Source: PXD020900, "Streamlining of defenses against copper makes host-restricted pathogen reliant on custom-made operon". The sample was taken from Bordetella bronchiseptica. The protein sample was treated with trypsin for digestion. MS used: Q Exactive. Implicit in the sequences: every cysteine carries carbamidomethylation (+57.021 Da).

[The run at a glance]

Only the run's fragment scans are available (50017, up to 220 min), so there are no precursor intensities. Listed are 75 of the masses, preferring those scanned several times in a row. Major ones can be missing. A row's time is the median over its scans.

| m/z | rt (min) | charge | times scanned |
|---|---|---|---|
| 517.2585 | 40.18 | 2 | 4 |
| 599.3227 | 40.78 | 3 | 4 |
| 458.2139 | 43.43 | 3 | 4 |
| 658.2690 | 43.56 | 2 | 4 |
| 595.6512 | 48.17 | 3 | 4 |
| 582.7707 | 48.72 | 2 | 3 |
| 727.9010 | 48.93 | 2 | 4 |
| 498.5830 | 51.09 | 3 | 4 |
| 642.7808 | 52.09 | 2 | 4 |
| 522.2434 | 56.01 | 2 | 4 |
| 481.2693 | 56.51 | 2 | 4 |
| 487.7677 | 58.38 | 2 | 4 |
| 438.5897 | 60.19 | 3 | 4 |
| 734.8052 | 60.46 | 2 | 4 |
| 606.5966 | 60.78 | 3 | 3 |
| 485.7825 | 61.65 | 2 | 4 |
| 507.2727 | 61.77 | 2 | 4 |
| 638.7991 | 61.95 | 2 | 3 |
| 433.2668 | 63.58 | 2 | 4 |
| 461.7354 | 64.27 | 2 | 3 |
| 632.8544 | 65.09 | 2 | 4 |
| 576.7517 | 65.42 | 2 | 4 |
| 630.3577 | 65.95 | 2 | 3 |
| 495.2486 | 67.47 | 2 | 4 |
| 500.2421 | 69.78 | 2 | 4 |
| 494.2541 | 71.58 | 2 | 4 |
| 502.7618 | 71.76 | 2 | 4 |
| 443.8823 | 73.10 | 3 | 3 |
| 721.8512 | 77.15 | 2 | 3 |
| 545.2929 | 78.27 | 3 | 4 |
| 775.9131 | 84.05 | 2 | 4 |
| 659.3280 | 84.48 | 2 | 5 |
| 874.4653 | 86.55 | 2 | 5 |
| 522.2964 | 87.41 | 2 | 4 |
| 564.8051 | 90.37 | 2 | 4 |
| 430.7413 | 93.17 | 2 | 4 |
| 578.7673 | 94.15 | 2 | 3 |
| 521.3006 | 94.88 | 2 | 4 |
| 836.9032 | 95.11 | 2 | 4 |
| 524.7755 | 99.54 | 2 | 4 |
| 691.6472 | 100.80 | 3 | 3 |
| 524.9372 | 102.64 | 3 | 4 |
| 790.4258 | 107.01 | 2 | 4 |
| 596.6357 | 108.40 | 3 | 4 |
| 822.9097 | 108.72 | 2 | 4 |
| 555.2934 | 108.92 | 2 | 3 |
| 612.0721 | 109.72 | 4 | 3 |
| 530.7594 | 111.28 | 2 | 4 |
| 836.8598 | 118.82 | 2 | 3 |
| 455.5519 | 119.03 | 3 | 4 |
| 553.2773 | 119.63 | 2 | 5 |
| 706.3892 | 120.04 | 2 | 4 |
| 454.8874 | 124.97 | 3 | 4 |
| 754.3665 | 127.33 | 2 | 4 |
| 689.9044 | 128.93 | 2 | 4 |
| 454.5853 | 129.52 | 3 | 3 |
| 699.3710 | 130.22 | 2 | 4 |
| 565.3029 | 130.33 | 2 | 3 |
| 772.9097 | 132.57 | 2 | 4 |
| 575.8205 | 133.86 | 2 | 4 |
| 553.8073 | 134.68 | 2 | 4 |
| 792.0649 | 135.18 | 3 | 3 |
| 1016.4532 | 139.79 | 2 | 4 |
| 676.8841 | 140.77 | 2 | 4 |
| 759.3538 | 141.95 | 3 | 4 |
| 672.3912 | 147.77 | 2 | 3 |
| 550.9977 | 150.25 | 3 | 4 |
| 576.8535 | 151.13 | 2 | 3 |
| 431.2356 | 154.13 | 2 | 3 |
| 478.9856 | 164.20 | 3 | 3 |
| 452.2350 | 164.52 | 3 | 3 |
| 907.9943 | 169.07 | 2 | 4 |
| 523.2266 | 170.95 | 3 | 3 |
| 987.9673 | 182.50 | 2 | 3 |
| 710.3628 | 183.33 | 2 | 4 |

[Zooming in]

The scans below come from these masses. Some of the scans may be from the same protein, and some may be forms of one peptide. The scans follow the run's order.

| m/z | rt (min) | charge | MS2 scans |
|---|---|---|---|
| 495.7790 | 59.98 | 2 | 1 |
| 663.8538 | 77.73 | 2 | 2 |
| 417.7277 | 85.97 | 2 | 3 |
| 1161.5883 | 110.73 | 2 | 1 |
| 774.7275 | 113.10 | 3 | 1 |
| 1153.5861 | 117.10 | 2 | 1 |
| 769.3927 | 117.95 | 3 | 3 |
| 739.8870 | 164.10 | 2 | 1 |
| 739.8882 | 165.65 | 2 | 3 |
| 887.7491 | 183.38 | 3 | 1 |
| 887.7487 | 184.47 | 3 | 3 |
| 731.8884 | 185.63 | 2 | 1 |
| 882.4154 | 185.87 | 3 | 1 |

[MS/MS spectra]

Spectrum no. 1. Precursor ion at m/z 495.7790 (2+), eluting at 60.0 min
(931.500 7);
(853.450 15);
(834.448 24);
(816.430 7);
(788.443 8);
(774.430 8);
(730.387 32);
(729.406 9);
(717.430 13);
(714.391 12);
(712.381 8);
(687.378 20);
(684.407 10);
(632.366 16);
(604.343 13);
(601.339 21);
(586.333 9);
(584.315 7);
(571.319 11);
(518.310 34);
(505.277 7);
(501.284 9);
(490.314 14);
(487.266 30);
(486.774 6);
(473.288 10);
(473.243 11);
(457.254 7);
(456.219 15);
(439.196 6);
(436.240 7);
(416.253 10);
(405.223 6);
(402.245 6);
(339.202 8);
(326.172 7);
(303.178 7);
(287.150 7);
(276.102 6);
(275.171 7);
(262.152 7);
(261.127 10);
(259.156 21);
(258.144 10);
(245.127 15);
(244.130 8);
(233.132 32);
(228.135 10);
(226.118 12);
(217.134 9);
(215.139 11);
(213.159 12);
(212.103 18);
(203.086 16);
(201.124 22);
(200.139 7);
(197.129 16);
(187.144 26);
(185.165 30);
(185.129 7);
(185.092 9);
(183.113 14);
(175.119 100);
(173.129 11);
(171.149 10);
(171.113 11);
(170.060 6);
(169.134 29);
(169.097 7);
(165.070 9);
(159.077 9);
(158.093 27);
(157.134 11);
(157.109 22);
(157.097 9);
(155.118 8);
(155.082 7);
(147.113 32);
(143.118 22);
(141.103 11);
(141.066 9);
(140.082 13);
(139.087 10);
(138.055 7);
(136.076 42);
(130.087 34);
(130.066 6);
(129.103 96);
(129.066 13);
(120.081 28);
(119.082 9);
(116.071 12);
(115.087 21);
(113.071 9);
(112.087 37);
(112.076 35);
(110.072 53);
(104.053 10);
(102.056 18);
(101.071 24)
Call: RFTLPNSR - 99%
Assigned peaks:
175.119	y1
262.152	y2
473.243	y4
586.333	y5
687.378	y6
834.448	y7
405.223	b3
518.310	b4
729.406	b6
816.430	b7
157.109	y1-H2O
158.093	y1-NH3
245.127	y2-NH3
456.219	y4-NH3
287.150	b2-NH3
501.284	b4-NH3
712.381	b6-NH3
490.314	a4
788.443	a7
486.774	prec-H2O(2+)
487.266	prec-NH3(2+)
112.087	immonium R-NH3
120.081	immonium F

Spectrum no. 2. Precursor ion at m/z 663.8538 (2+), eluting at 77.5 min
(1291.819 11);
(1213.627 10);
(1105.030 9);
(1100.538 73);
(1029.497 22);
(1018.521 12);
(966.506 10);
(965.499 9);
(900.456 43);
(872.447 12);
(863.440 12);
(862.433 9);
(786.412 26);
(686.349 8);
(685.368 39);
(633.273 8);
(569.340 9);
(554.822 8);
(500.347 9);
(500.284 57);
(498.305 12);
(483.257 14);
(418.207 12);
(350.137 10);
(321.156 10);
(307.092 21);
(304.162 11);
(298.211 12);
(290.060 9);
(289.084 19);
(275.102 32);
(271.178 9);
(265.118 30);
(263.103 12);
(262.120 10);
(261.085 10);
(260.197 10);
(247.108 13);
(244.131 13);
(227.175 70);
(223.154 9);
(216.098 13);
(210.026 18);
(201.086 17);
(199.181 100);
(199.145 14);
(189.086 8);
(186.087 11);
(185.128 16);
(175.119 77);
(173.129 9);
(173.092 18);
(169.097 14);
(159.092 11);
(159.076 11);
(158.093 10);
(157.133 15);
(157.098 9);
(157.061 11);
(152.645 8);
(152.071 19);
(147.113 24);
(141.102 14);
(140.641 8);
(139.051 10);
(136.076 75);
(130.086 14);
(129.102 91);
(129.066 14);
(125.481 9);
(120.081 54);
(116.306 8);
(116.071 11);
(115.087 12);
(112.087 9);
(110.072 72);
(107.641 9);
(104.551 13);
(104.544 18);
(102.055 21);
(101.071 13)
Call: ILAENTGQPVER - 99%
Assigned peaks:
175.119	y1
304.162	y2
500.284	y4
685.368	y6
786.412	y7
900.456	y8
1029.497	y9
1100.538	y10
1213.627	y11
227.175	b2
298.211	b3
158.093	y1-NH3
483.257	y4-NH3
199.181	a2
101.071	immonium Q
102.055	immonium E
112.087	immonium R-NH3

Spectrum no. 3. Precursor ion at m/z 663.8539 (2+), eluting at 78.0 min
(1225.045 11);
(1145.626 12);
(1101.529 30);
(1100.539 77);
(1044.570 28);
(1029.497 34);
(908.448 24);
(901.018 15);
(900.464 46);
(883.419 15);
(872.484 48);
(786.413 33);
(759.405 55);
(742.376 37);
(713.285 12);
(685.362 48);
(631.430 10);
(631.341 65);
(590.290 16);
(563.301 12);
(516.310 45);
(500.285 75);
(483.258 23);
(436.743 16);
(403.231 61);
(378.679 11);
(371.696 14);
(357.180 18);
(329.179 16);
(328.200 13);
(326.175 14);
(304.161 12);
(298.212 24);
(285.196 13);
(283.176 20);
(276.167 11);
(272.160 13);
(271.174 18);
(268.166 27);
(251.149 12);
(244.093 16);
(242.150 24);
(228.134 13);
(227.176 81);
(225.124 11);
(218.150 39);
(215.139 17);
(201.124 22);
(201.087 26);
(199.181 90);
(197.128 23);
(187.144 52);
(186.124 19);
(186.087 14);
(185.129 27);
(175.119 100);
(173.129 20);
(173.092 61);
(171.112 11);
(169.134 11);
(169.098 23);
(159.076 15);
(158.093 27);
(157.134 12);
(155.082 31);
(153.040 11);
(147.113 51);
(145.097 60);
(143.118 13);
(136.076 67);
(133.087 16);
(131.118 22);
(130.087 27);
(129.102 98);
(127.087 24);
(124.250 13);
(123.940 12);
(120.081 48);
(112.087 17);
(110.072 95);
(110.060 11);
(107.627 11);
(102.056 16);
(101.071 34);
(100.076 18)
The same precursor as scan 2. The peaks in common include that scan's y1, y2, y4, y6, y7, y8, y9 and y10.
Call: ILAENTGQPVER - 99%
Assigned peaks:
175.119	y1
304.161	y2
403.231	y3
500.285	y4
685.362	y6
786.413	y7
900.464	y8
1029.497	y9
1100.539	y10
227.176	b2
298.212	b3
158.093	y1-NH3
483.258	y4-NH3
883.419	y8-NH3
199.181	a2
101.071	immonium Q
102.056	immonium E
112.087	immonium R-NH3

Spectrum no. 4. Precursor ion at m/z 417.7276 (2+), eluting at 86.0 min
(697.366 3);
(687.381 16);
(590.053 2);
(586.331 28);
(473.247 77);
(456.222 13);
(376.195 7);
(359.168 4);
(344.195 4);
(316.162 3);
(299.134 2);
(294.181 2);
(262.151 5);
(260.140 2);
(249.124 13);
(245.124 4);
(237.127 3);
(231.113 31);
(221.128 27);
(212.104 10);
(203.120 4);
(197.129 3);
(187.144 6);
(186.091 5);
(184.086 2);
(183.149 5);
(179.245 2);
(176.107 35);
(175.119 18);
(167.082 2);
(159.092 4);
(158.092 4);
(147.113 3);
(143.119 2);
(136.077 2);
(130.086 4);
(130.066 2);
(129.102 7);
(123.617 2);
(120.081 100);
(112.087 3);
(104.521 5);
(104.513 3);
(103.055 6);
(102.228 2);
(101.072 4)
Against scan 1, the neutral mass is about 156.10 Da lighter. Recurring here: that scan's y1, y2, y4, y5 and y6. Shifted by that mass: that scan's b3 to 249.124 (b2 here).
Call: FTLPNSR - 99%
Assigned peaks:
175.119	y1
262.151	y2
376.195	y3
473.247	y4
237.127	y4(2+)
586.331	y5
687.381	y6
344.195	y6(2+)
249.124	b2
158.092	y1-NH3
245.124	y2-NH3
359.168	y3-NH3
456.222	y4-NH3
231.113	b2-H2O
221.128	a2
212.104	int(PN)
299.134	int(PNS)
112.087	immonium R-NH3
120.081	immonium F

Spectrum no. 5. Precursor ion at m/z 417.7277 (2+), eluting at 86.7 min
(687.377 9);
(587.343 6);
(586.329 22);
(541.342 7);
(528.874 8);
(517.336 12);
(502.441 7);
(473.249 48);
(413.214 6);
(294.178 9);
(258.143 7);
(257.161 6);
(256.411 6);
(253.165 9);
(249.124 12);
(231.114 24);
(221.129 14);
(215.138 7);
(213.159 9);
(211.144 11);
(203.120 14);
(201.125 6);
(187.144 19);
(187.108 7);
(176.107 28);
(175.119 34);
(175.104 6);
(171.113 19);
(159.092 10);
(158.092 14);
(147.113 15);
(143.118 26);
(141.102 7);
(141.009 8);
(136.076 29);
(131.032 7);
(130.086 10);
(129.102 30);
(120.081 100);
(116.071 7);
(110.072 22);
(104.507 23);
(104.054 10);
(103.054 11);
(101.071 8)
Same precursor as scan 4. Recurring here: scan 4's b2, y1, y4, y5 and y6.
Call: FTLPNSR - 98%
Assigned peaks:
175.119	y1
473.249	y4
586.329	y5
687.377	y6
249.124	b2
158.092	y1-NH3
231.114	b2-H2O
221.129	a2
120.081	immonium F

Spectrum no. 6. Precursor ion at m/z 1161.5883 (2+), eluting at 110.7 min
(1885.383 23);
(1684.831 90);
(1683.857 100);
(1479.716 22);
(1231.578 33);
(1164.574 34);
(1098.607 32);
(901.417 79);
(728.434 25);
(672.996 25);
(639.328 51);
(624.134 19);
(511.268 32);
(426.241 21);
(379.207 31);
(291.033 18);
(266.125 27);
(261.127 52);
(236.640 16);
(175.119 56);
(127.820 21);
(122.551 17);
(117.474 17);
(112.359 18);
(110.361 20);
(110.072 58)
Call: IM(+15.99)IHQPSGGAQGQASDIQIQAR - 90%
Assigned peaks:
175.119	y1
728.434	y6
1683.857	y17
261.127	b2
511.268	b4
639.328	b5
1479.716	b15
266.125	int(HQ)
379.207	int(IHQ)
110.072	immonium H

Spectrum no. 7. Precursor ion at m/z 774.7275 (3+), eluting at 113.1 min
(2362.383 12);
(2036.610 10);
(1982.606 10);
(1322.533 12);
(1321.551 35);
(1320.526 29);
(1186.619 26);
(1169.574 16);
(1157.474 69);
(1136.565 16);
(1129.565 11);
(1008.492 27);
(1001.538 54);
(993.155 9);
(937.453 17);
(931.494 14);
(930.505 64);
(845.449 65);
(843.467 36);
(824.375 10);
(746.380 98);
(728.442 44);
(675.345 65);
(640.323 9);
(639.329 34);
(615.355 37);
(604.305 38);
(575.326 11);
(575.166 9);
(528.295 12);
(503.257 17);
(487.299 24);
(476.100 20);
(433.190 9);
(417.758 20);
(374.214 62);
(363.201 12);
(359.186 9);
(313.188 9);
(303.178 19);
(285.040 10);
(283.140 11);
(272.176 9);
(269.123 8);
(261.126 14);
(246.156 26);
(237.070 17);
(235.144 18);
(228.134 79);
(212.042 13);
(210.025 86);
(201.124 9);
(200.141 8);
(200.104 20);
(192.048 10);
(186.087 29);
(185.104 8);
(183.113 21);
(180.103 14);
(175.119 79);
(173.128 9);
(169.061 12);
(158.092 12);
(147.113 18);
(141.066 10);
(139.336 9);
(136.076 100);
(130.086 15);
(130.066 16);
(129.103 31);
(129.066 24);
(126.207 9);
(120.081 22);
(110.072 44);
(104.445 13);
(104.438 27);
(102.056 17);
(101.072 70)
The same neutral mass as scan 6, at another charge, but 2 min later. The peaks in common include that scan's b2, b5, y1 and y6.
Call: IM(+15.99)IHQPSGGAQGQASDIQIQAR - 99%
Assigned peaks:
175.119	y1
246.156	y2
487.299	y4
615.355	y5
728.442	y6
843.467	y7
930.505	y8
1001.538	y9
1186.619	y11
261.126	b2
374.214	b3
639.329	b5
937.453	b9
1008.492	b10
158.092	y1-NH3
575.326	b5-CH4SO
186.087	int(GGA)
313.188	int(IQA)
101.072	immonium Q
110.072	immonium H

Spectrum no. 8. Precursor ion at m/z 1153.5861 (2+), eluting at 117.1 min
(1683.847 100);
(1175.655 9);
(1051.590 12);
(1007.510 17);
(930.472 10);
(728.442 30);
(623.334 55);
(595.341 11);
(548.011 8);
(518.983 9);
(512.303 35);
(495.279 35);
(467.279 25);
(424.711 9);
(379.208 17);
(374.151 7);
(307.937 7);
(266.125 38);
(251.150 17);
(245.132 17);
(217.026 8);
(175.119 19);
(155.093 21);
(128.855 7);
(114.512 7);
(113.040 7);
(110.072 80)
Against scan 7, the neutral mass is about 16.00 Da lighter. The peaks in common include scan 7's y1 and y6. Shifted by that mass: that scan's b5 to 623.334.
Call: IMIHQPSGGAQGQASDIQIQAR - 60%
Assigned peaks:
175.119	y1
728.442	y6
1683.847	y17
245.132	b2
495.279	b4
623.334	b5
467.279	a4
595.341	a5
251.150	int(IH)
266.125	int(HQ)
379.208	int(IHQ)
110.072	immonium H

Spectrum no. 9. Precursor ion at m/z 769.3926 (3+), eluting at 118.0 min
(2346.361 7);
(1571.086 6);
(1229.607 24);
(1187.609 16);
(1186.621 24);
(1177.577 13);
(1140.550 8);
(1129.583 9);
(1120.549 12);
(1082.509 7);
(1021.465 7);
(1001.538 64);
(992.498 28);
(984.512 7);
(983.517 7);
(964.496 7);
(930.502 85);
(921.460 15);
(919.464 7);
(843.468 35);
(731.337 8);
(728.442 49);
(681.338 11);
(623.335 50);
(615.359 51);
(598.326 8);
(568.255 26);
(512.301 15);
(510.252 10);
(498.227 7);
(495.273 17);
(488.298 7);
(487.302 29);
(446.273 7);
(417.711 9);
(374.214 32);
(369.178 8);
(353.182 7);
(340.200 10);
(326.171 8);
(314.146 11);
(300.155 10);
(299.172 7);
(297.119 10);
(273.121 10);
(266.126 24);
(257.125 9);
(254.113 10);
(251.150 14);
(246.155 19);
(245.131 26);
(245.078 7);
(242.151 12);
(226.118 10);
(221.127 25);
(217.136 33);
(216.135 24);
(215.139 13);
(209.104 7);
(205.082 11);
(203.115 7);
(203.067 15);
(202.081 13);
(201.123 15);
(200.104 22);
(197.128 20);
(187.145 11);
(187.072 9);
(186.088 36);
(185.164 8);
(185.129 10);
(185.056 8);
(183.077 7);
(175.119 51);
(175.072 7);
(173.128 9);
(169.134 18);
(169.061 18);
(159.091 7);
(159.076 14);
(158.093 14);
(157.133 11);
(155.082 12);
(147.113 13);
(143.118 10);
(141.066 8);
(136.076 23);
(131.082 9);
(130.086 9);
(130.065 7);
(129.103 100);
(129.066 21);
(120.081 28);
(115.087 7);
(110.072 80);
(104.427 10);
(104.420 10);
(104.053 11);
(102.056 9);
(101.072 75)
Against scan 7, this peptide measures about 16.00 Da lighter. Recurring here: that scan's y2, y4, y5, y6, y7, y8, y9 and y11. Shifted by that mass: scan 7's b5 to 623.335, b9 to 921.460, b10 to 992.498.
Call: IMIHQPSGGAQGQASDIQIQAR - 99%
Assigned peaks:
175.119	y1
246.155	y2
374.214	y3
487.302	y4
615.359	y5
728.442	y6
843.468	y7
930.502	y8
1001.538	y9
1129.583	y10
1186.621	y11
245.131	b2
495.273	b4
623.335	b5
921.460	b9
992.498	b10
1120.549	b11
1177.577	b12
158.093	y1-NH3
598.326	y5-NH3
983.517	y9-H2O
984.512	y9-NH3
340.200	b3-H2O
217.136	a2
129.066	int(GA)
131.082	int(AS-CO)
141.066	int(AS-H2O)
159.076	int(AS)
175.072	int(SD-CO)
185.056	int(SD-H2O)
186.088	int(QG)
200.104	int(AQ)
202.081	int(SGG)
203.067	int(SD)
226.118	int(QP)
242.151	int(IQ)
251.150	int(IH)
257.125	int(GAQ)
266.126	int(HQ)
273.121	int(SGGA)
314.146	int(QGQ)
498.227	int(PSGGAQ)
510.252	int(MIHQ)
101.072	immonium Q
104.053	immonium M
110.072	immonium H

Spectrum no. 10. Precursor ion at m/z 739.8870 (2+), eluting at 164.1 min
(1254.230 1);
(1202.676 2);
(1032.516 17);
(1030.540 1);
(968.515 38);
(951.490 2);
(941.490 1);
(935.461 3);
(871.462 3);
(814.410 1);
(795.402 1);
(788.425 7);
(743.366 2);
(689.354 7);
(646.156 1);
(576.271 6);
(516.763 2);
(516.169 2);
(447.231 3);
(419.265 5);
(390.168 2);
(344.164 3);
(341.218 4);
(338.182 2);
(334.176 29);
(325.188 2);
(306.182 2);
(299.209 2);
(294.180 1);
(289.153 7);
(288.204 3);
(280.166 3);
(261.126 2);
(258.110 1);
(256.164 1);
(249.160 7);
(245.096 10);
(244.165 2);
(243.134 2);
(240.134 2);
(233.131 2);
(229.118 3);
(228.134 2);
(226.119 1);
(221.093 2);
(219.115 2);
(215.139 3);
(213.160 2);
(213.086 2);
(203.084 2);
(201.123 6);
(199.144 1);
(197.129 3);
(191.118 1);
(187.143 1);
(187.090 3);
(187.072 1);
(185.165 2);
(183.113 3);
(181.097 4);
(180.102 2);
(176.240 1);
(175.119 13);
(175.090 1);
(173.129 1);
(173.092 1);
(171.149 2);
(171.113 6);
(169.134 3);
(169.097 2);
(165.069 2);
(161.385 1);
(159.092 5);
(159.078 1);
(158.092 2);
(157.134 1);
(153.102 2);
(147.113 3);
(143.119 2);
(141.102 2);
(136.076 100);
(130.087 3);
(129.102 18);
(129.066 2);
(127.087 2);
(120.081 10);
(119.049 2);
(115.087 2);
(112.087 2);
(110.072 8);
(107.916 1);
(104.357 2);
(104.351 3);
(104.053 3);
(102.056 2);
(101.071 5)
Call: LGYIPM(+15.99)VIEQSGR - 99%
Assigned peaks:
175.119	y1
447.231	y4
576.271	y5
689.354	y6
788.425	y7
935.461	y8
1032.516	y9
516.763	y9(2+)
171.113	b2
334.176	b3
158.092	y1-NH3
871.462	y8-CH4SO
968.515	y9-CH4SO
153.102	b2-H2O
143.119	a2
306.182	a3
185.165	int(VI-CO)
213.160	int(VI)
215.139	int(IE-CO)
221.093	int(GY)
243.134	int(IE)
245.096	int(PM(+15.99))
258.110	int(EQ)
344.164	int(PM(+15.99)V)
101.071	immonium Q
102.056	immonium E
104.053	immonium M
112.087	immonium R-NH3
136.076	immonium Y

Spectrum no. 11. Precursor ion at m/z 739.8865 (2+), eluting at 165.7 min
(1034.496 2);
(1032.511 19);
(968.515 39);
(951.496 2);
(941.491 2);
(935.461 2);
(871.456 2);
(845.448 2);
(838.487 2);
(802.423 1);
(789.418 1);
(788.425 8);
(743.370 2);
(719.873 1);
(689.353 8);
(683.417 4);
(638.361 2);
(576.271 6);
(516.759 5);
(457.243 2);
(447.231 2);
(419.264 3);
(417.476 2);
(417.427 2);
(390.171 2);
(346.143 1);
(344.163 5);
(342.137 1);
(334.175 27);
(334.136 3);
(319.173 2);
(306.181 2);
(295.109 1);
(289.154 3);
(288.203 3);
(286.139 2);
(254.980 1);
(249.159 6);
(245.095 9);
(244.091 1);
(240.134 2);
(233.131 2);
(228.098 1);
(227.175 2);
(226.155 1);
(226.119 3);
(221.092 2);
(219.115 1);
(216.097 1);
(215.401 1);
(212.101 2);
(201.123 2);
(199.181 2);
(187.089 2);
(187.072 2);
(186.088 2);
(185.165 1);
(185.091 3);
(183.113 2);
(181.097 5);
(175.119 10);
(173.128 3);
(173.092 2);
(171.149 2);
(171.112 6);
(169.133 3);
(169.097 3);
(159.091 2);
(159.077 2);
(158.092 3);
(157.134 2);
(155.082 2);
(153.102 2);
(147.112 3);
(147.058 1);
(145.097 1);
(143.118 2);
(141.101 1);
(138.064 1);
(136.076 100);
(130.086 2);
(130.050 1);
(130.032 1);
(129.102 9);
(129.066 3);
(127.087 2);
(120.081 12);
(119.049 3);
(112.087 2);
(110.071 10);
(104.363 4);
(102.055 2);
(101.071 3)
Same precursor as scan 10, but 2 min later. Shared peaks include scan 10's y1, y4, y5, y6, y7, y8, y9 and y9(2+).
Call: LGYIPM(+15.99)VIEQSGR - 99%
Assigned peaks:
175.119	y1
319.173	y3
447.231	y4
576.271	y5
689.353	y6
788.425	y7
935.461	y8
1032.511	y9
516.759	y9(2+)
171.112	b2
334.175	b3
158.092	y1-NH3
871.456	y8-CH4SO
968.515	y9-CH4SO
153.102	b2-H2O
143.118	a2
306.181	a3
216.097	int(QS)
221.092	int(GY)
245.095	int(PM(+15.99))
344.163	int(PM(+15.99)V)
101.071	immonium Q
102.055	immonium E
112.087	immonium R-NH3
136.076	immonium Y

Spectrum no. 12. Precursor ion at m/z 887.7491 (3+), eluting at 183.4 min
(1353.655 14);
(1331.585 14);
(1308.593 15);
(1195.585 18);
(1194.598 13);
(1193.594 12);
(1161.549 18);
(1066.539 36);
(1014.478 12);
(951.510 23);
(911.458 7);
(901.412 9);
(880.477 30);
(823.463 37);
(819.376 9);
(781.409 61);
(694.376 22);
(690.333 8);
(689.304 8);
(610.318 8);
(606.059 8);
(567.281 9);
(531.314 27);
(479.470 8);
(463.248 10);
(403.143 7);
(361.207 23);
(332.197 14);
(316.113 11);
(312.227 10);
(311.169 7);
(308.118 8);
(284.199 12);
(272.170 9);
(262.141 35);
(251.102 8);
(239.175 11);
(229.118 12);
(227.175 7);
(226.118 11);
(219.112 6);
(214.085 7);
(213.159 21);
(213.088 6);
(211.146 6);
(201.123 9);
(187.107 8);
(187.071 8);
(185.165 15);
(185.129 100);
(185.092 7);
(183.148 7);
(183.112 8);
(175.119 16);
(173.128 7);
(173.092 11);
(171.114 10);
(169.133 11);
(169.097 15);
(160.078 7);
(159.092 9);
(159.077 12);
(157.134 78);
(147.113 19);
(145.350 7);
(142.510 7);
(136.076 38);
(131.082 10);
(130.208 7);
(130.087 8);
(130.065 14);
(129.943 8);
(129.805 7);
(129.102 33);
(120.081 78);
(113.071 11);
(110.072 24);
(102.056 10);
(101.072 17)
Call: IAVDTERDNFM(+15.99)SAEDAVSYGLVDK - 99%
Assigned peaks:
147.113	y1
262.141	y2
361.207	y3
531.314	y5
694.376	y6
781.409	y7
880.477	y8
951.510	y9
1066.539	y10
1195.585	y11
1353.655	y13
185.129	b2
284.199	b3
1014.478	b9
1161.549	b10
1308.593	b11
129.102	y1-H2O
130.087	y1-NH3
689.304	b12-H2O(2+)
157.134	a2
131.082	int(SA-CO)
159.077	int(SA)
169.097	int(VS-H2O)
171.114	int(AV)
185.165	int(LV-CO)
187.071	int(DA)
187.107	int(VS)
213.159	int(LV)
251.102	int(SY)
316.113	int(AED)
403.143	int(SAED)
102.056	immonium E
120.081	immonium F
136.076	immonium Y

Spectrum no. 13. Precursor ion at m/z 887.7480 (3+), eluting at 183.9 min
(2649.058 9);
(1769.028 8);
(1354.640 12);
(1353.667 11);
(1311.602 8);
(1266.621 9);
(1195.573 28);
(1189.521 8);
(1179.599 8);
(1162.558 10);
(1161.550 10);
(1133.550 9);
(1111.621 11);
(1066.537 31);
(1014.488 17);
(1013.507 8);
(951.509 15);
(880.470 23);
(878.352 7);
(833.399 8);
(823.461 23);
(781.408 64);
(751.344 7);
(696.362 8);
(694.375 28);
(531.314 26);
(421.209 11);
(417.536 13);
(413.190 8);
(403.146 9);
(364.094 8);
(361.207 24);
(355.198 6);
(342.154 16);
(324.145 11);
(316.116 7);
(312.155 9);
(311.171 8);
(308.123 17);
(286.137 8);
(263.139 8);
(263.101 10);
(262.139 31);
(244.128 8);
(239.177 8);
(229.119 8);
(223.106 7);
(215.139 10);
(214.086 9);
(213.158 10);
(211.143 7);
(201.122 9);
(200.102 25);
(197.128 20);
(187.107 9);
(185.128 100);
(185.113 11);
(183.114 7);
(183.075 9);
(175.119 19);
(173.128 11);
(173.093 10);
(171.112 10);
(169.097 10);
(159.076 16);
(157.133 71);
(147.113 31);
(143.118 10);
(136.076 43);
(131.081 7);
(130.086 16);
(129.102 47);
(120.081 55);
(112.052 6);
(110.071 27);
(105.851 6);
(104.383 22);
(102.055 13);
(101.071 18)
Same precursor as scan 12. Recurring here: scan 12's y5, y6, y7, y8, y9, y10, y11 and y13.
Call: IAVDTERDNFM(+15.99)SAEDAVSYGLVDK - 99%
Assigned peaks:
147.113	y1
262.139	y2
361.207	y3
531.314	y5
694.375	y6
781.408	y7
880.470	y8
951.509	y9
1066.537	y10
1195.573	y11
1266.621	y12
1353.667	y13
1189.521	y21(2+)
185.128	b2
1014.488	b9
1161.550	b10
129.102	y1-H2O
130.086	y1-NH3
244.128	y2-H2O
157.133	a2
1133.550	a10
131.081	int(SA-CO)
143.118	int(AV-CO)
159.076	int(SA)
169.097	int(VS-H2O)
171.112	int(AV)
187.107	int(VS)
213.158	int(LV)
286.137	int(AVD)
308.123	int(SYG)
316.116	int(AED)
403.146	int(SAED)
421.209	int(AVSY)
102.055	immonium E
120.081	immonium F
136.076	immonium Y
1162.558	b10 isotope

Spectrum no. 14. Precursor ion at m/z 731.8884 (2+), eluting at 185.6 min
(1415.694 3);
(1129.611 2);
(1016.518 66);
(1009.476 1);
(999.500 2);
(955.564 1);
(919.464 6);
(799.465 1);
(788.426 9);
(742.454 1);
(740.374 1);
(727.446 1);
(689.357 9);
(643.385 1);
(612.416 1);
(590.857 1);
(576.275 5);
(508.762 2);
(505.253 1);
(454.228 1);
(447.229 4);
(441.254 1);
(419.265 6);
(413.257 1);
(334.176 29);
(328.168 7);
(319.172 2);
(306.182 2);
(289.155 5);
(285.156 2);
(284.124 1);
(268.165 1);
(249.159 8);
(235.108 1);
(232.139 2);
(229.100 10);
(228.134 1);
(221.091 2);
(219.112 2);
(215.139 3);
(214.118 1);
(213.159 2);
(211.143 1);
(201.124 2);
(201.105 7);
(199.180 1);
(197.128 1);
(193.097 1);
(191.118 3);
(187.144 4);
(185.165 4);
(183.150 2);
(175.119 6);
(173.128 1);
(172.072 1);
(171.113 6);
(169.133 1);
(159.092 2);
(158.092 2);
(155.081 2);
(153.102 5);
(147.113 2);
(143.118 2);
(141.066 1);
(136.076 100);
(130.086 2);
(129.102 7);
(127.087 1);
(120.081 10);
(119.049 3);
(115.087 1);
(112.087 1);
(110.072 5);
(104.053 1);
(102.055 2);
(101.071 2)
Compared with scan 11, this peptide measures about 16.00 Da lighter. Recurring here: that scan's b2, b3, y1, y3, y4, y5, y6 and y7. Moved by the same mass, divided by the ion's charge: scan 11's y8 to 919.464, y9 to 1016.518, y9(2+) to 508.762.
Call: LGYIPMVIEQSGR - 99%
Assigned peaks:
175.119	y1
232.139	y2
319.172	y3
447.229	y4
576.275	y5
689.357	y6
788.426	y7
919.464	y8
1016.518	y9
508.762	y9(2+)
1129.611	y10
171.113	b2
334.176	b3
158.092	y1-NH3
999.500	y9-NH3
153.102	b2-H2O
143.118	a2
306.182	a3
183.150	int(IP-CO)
185.165	int(VI-CO)
193.097	int(GY-CO)
201.105	int(PM-CO)
211.143	int(IP)
213.159	int(VI)
221.091	int(GY)
229.100	int(PM)
328.168	int(PMV)
441.254	int(IPMV)
101.071	immonium Q
102.055	immonium E
104.053	immonium M
112.087	immonium R-NH3
136.076	immonium Y

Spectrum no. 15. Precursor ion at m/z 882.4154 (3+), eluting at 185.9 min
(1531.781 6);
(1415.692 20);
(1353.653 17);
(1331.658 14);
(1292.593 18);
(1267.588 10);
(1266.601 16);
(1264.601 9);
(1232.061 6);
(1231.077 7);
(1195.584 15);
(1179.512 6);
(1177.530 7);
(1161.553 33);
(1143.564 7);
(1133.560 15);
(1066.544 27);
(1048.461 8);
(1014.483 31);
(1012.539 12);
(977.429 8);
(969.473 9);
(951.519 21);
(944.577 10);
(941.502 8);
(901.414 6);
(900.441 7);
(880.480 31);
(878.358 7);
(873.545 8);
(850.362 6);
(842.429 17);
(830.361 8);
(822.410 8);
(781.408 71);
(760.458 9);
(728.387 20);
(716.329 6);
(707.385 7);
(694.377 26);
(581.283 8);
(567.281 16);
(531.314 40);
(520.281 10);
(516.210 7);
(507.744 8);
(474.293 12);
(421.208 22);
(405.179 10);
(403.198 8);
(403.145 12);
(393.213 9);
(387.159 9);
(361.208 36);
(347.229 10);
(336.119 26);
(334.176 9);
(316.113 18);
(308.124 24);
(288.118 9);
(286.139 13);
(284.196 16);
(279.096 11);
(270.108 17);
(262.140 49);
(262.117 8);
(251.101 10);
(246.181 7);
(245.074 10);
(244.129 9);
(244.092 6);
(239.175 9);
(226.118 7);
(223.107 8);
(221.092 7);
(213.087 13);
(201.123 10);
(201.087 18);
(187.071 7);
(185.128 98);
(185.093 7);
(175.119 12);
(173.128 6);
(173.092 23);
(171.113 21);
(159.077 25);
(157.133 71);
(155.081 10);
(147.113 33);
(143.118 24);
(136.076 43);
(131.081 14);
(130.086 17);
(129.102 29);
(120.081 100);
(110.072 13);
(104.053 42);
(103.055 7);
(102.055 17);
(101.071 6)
Against scan 13, this peptide measures about 16.00 Da lighter. Recurring here: scan 13's y5, y6, y7, y8, y9, y10, y11 and y13.
Call: IAVDTERDNFMSAEDAVSYGLVDK - 99%
Assigned peaks:
147.113	y1
262.140	y2
361.208	y3
474.293	y4
531.314	y5
694.377	y6
781.408	y7
880.480	y8
951.519	y9
1066.544	y10
1195.584	y11
1353.653	y13
185.128	b2
284.196	b3
393.213	b7(2+)
900.441	b8
1014.483	b9
507.744	b9(2+)
1161.553	b10
581.283	b10(2+)
1292.593	b11
129.102	y1-H2O
130.086	y1-NH3
244.129	y2-H2O
157.133	a2
1133.560	a10
1264.601	a11
131.081	int(SA-CO)
143.118	int(AV-CO)
159.077	int(SA)
171.113	int(AV)
173.092	int(AE-CO)
187.071	int(DA)
201.087	int(AE)
221.092	int(YG)
223.107	int(SY-CO)
251.101	int(SY)
262.117	int(NF)
270.108	int(SAE-H2O)
286.139	int(AVD)
288.118	int(SAE)
308.124	int(SYG)
316.113	int(AED)
334.176	int(YGL)
403.145	int(SAED)
421.208	int(AVSY)
102.055	immonium E
104.053	immonium M
120.081	immonium F
136.076	immonium Y

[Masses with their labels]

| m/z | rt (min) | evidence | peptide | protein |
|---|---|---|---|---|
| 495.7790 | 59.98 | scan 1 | RFTLPNSR | clpP |
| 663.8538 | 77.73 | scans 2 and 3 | ILAENTGQPVER | clpP |
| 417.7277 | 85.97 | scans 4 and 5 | FTLPNSR | clpP |
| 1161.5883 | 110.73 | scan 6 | IM(+15.99)IHQPSGGAQGQASDIQIQAR | clpP |
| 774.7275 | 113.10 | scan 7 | IM(+15.99)IHQPSGGAQGQASDIQIQAR | clpP |
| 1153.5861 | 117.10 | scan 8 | IMIHQPSGGAQGQASDIQIQAR (uncertain) | clpP, if the peptide is right |
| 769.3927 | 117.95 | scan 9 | IMIHQPSGGAQGQASDIQIQAR | clpP |
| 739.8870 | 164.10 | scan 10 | LGYIPM(+15.99)VIEQSGR | clpP |
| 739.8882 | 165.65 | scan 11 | LGYIPM(+15.99)VIEQSGR | clpP |
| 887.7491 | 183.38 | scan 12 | IAVDTERDNFM(+15.99)SAEDAVSYGLVDK | clpP |
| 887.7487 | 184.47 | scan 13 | IAVDTERDNFM(+15.99)SAEDAVSYGLVDK | clpP |
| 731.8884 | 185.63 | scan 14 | LGYIPMVIEQSGR | clpP |
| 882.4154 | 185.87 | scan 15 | IAVDTERDNFMSAEDAVSYGLVDK | clpP |

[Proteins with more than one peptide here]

- Scans 1, 2, 3, 4, 5, 6, 7, 9, 10, 11, 12, 13, 14 and 15: 6 peptides of ATP-dependent Clp protease proteolytic subunit (clpP, Q7WK83). These scans cover residues 22-34, 133-162 and 174-209 of its 217 residues. Scan 8 may belong here too.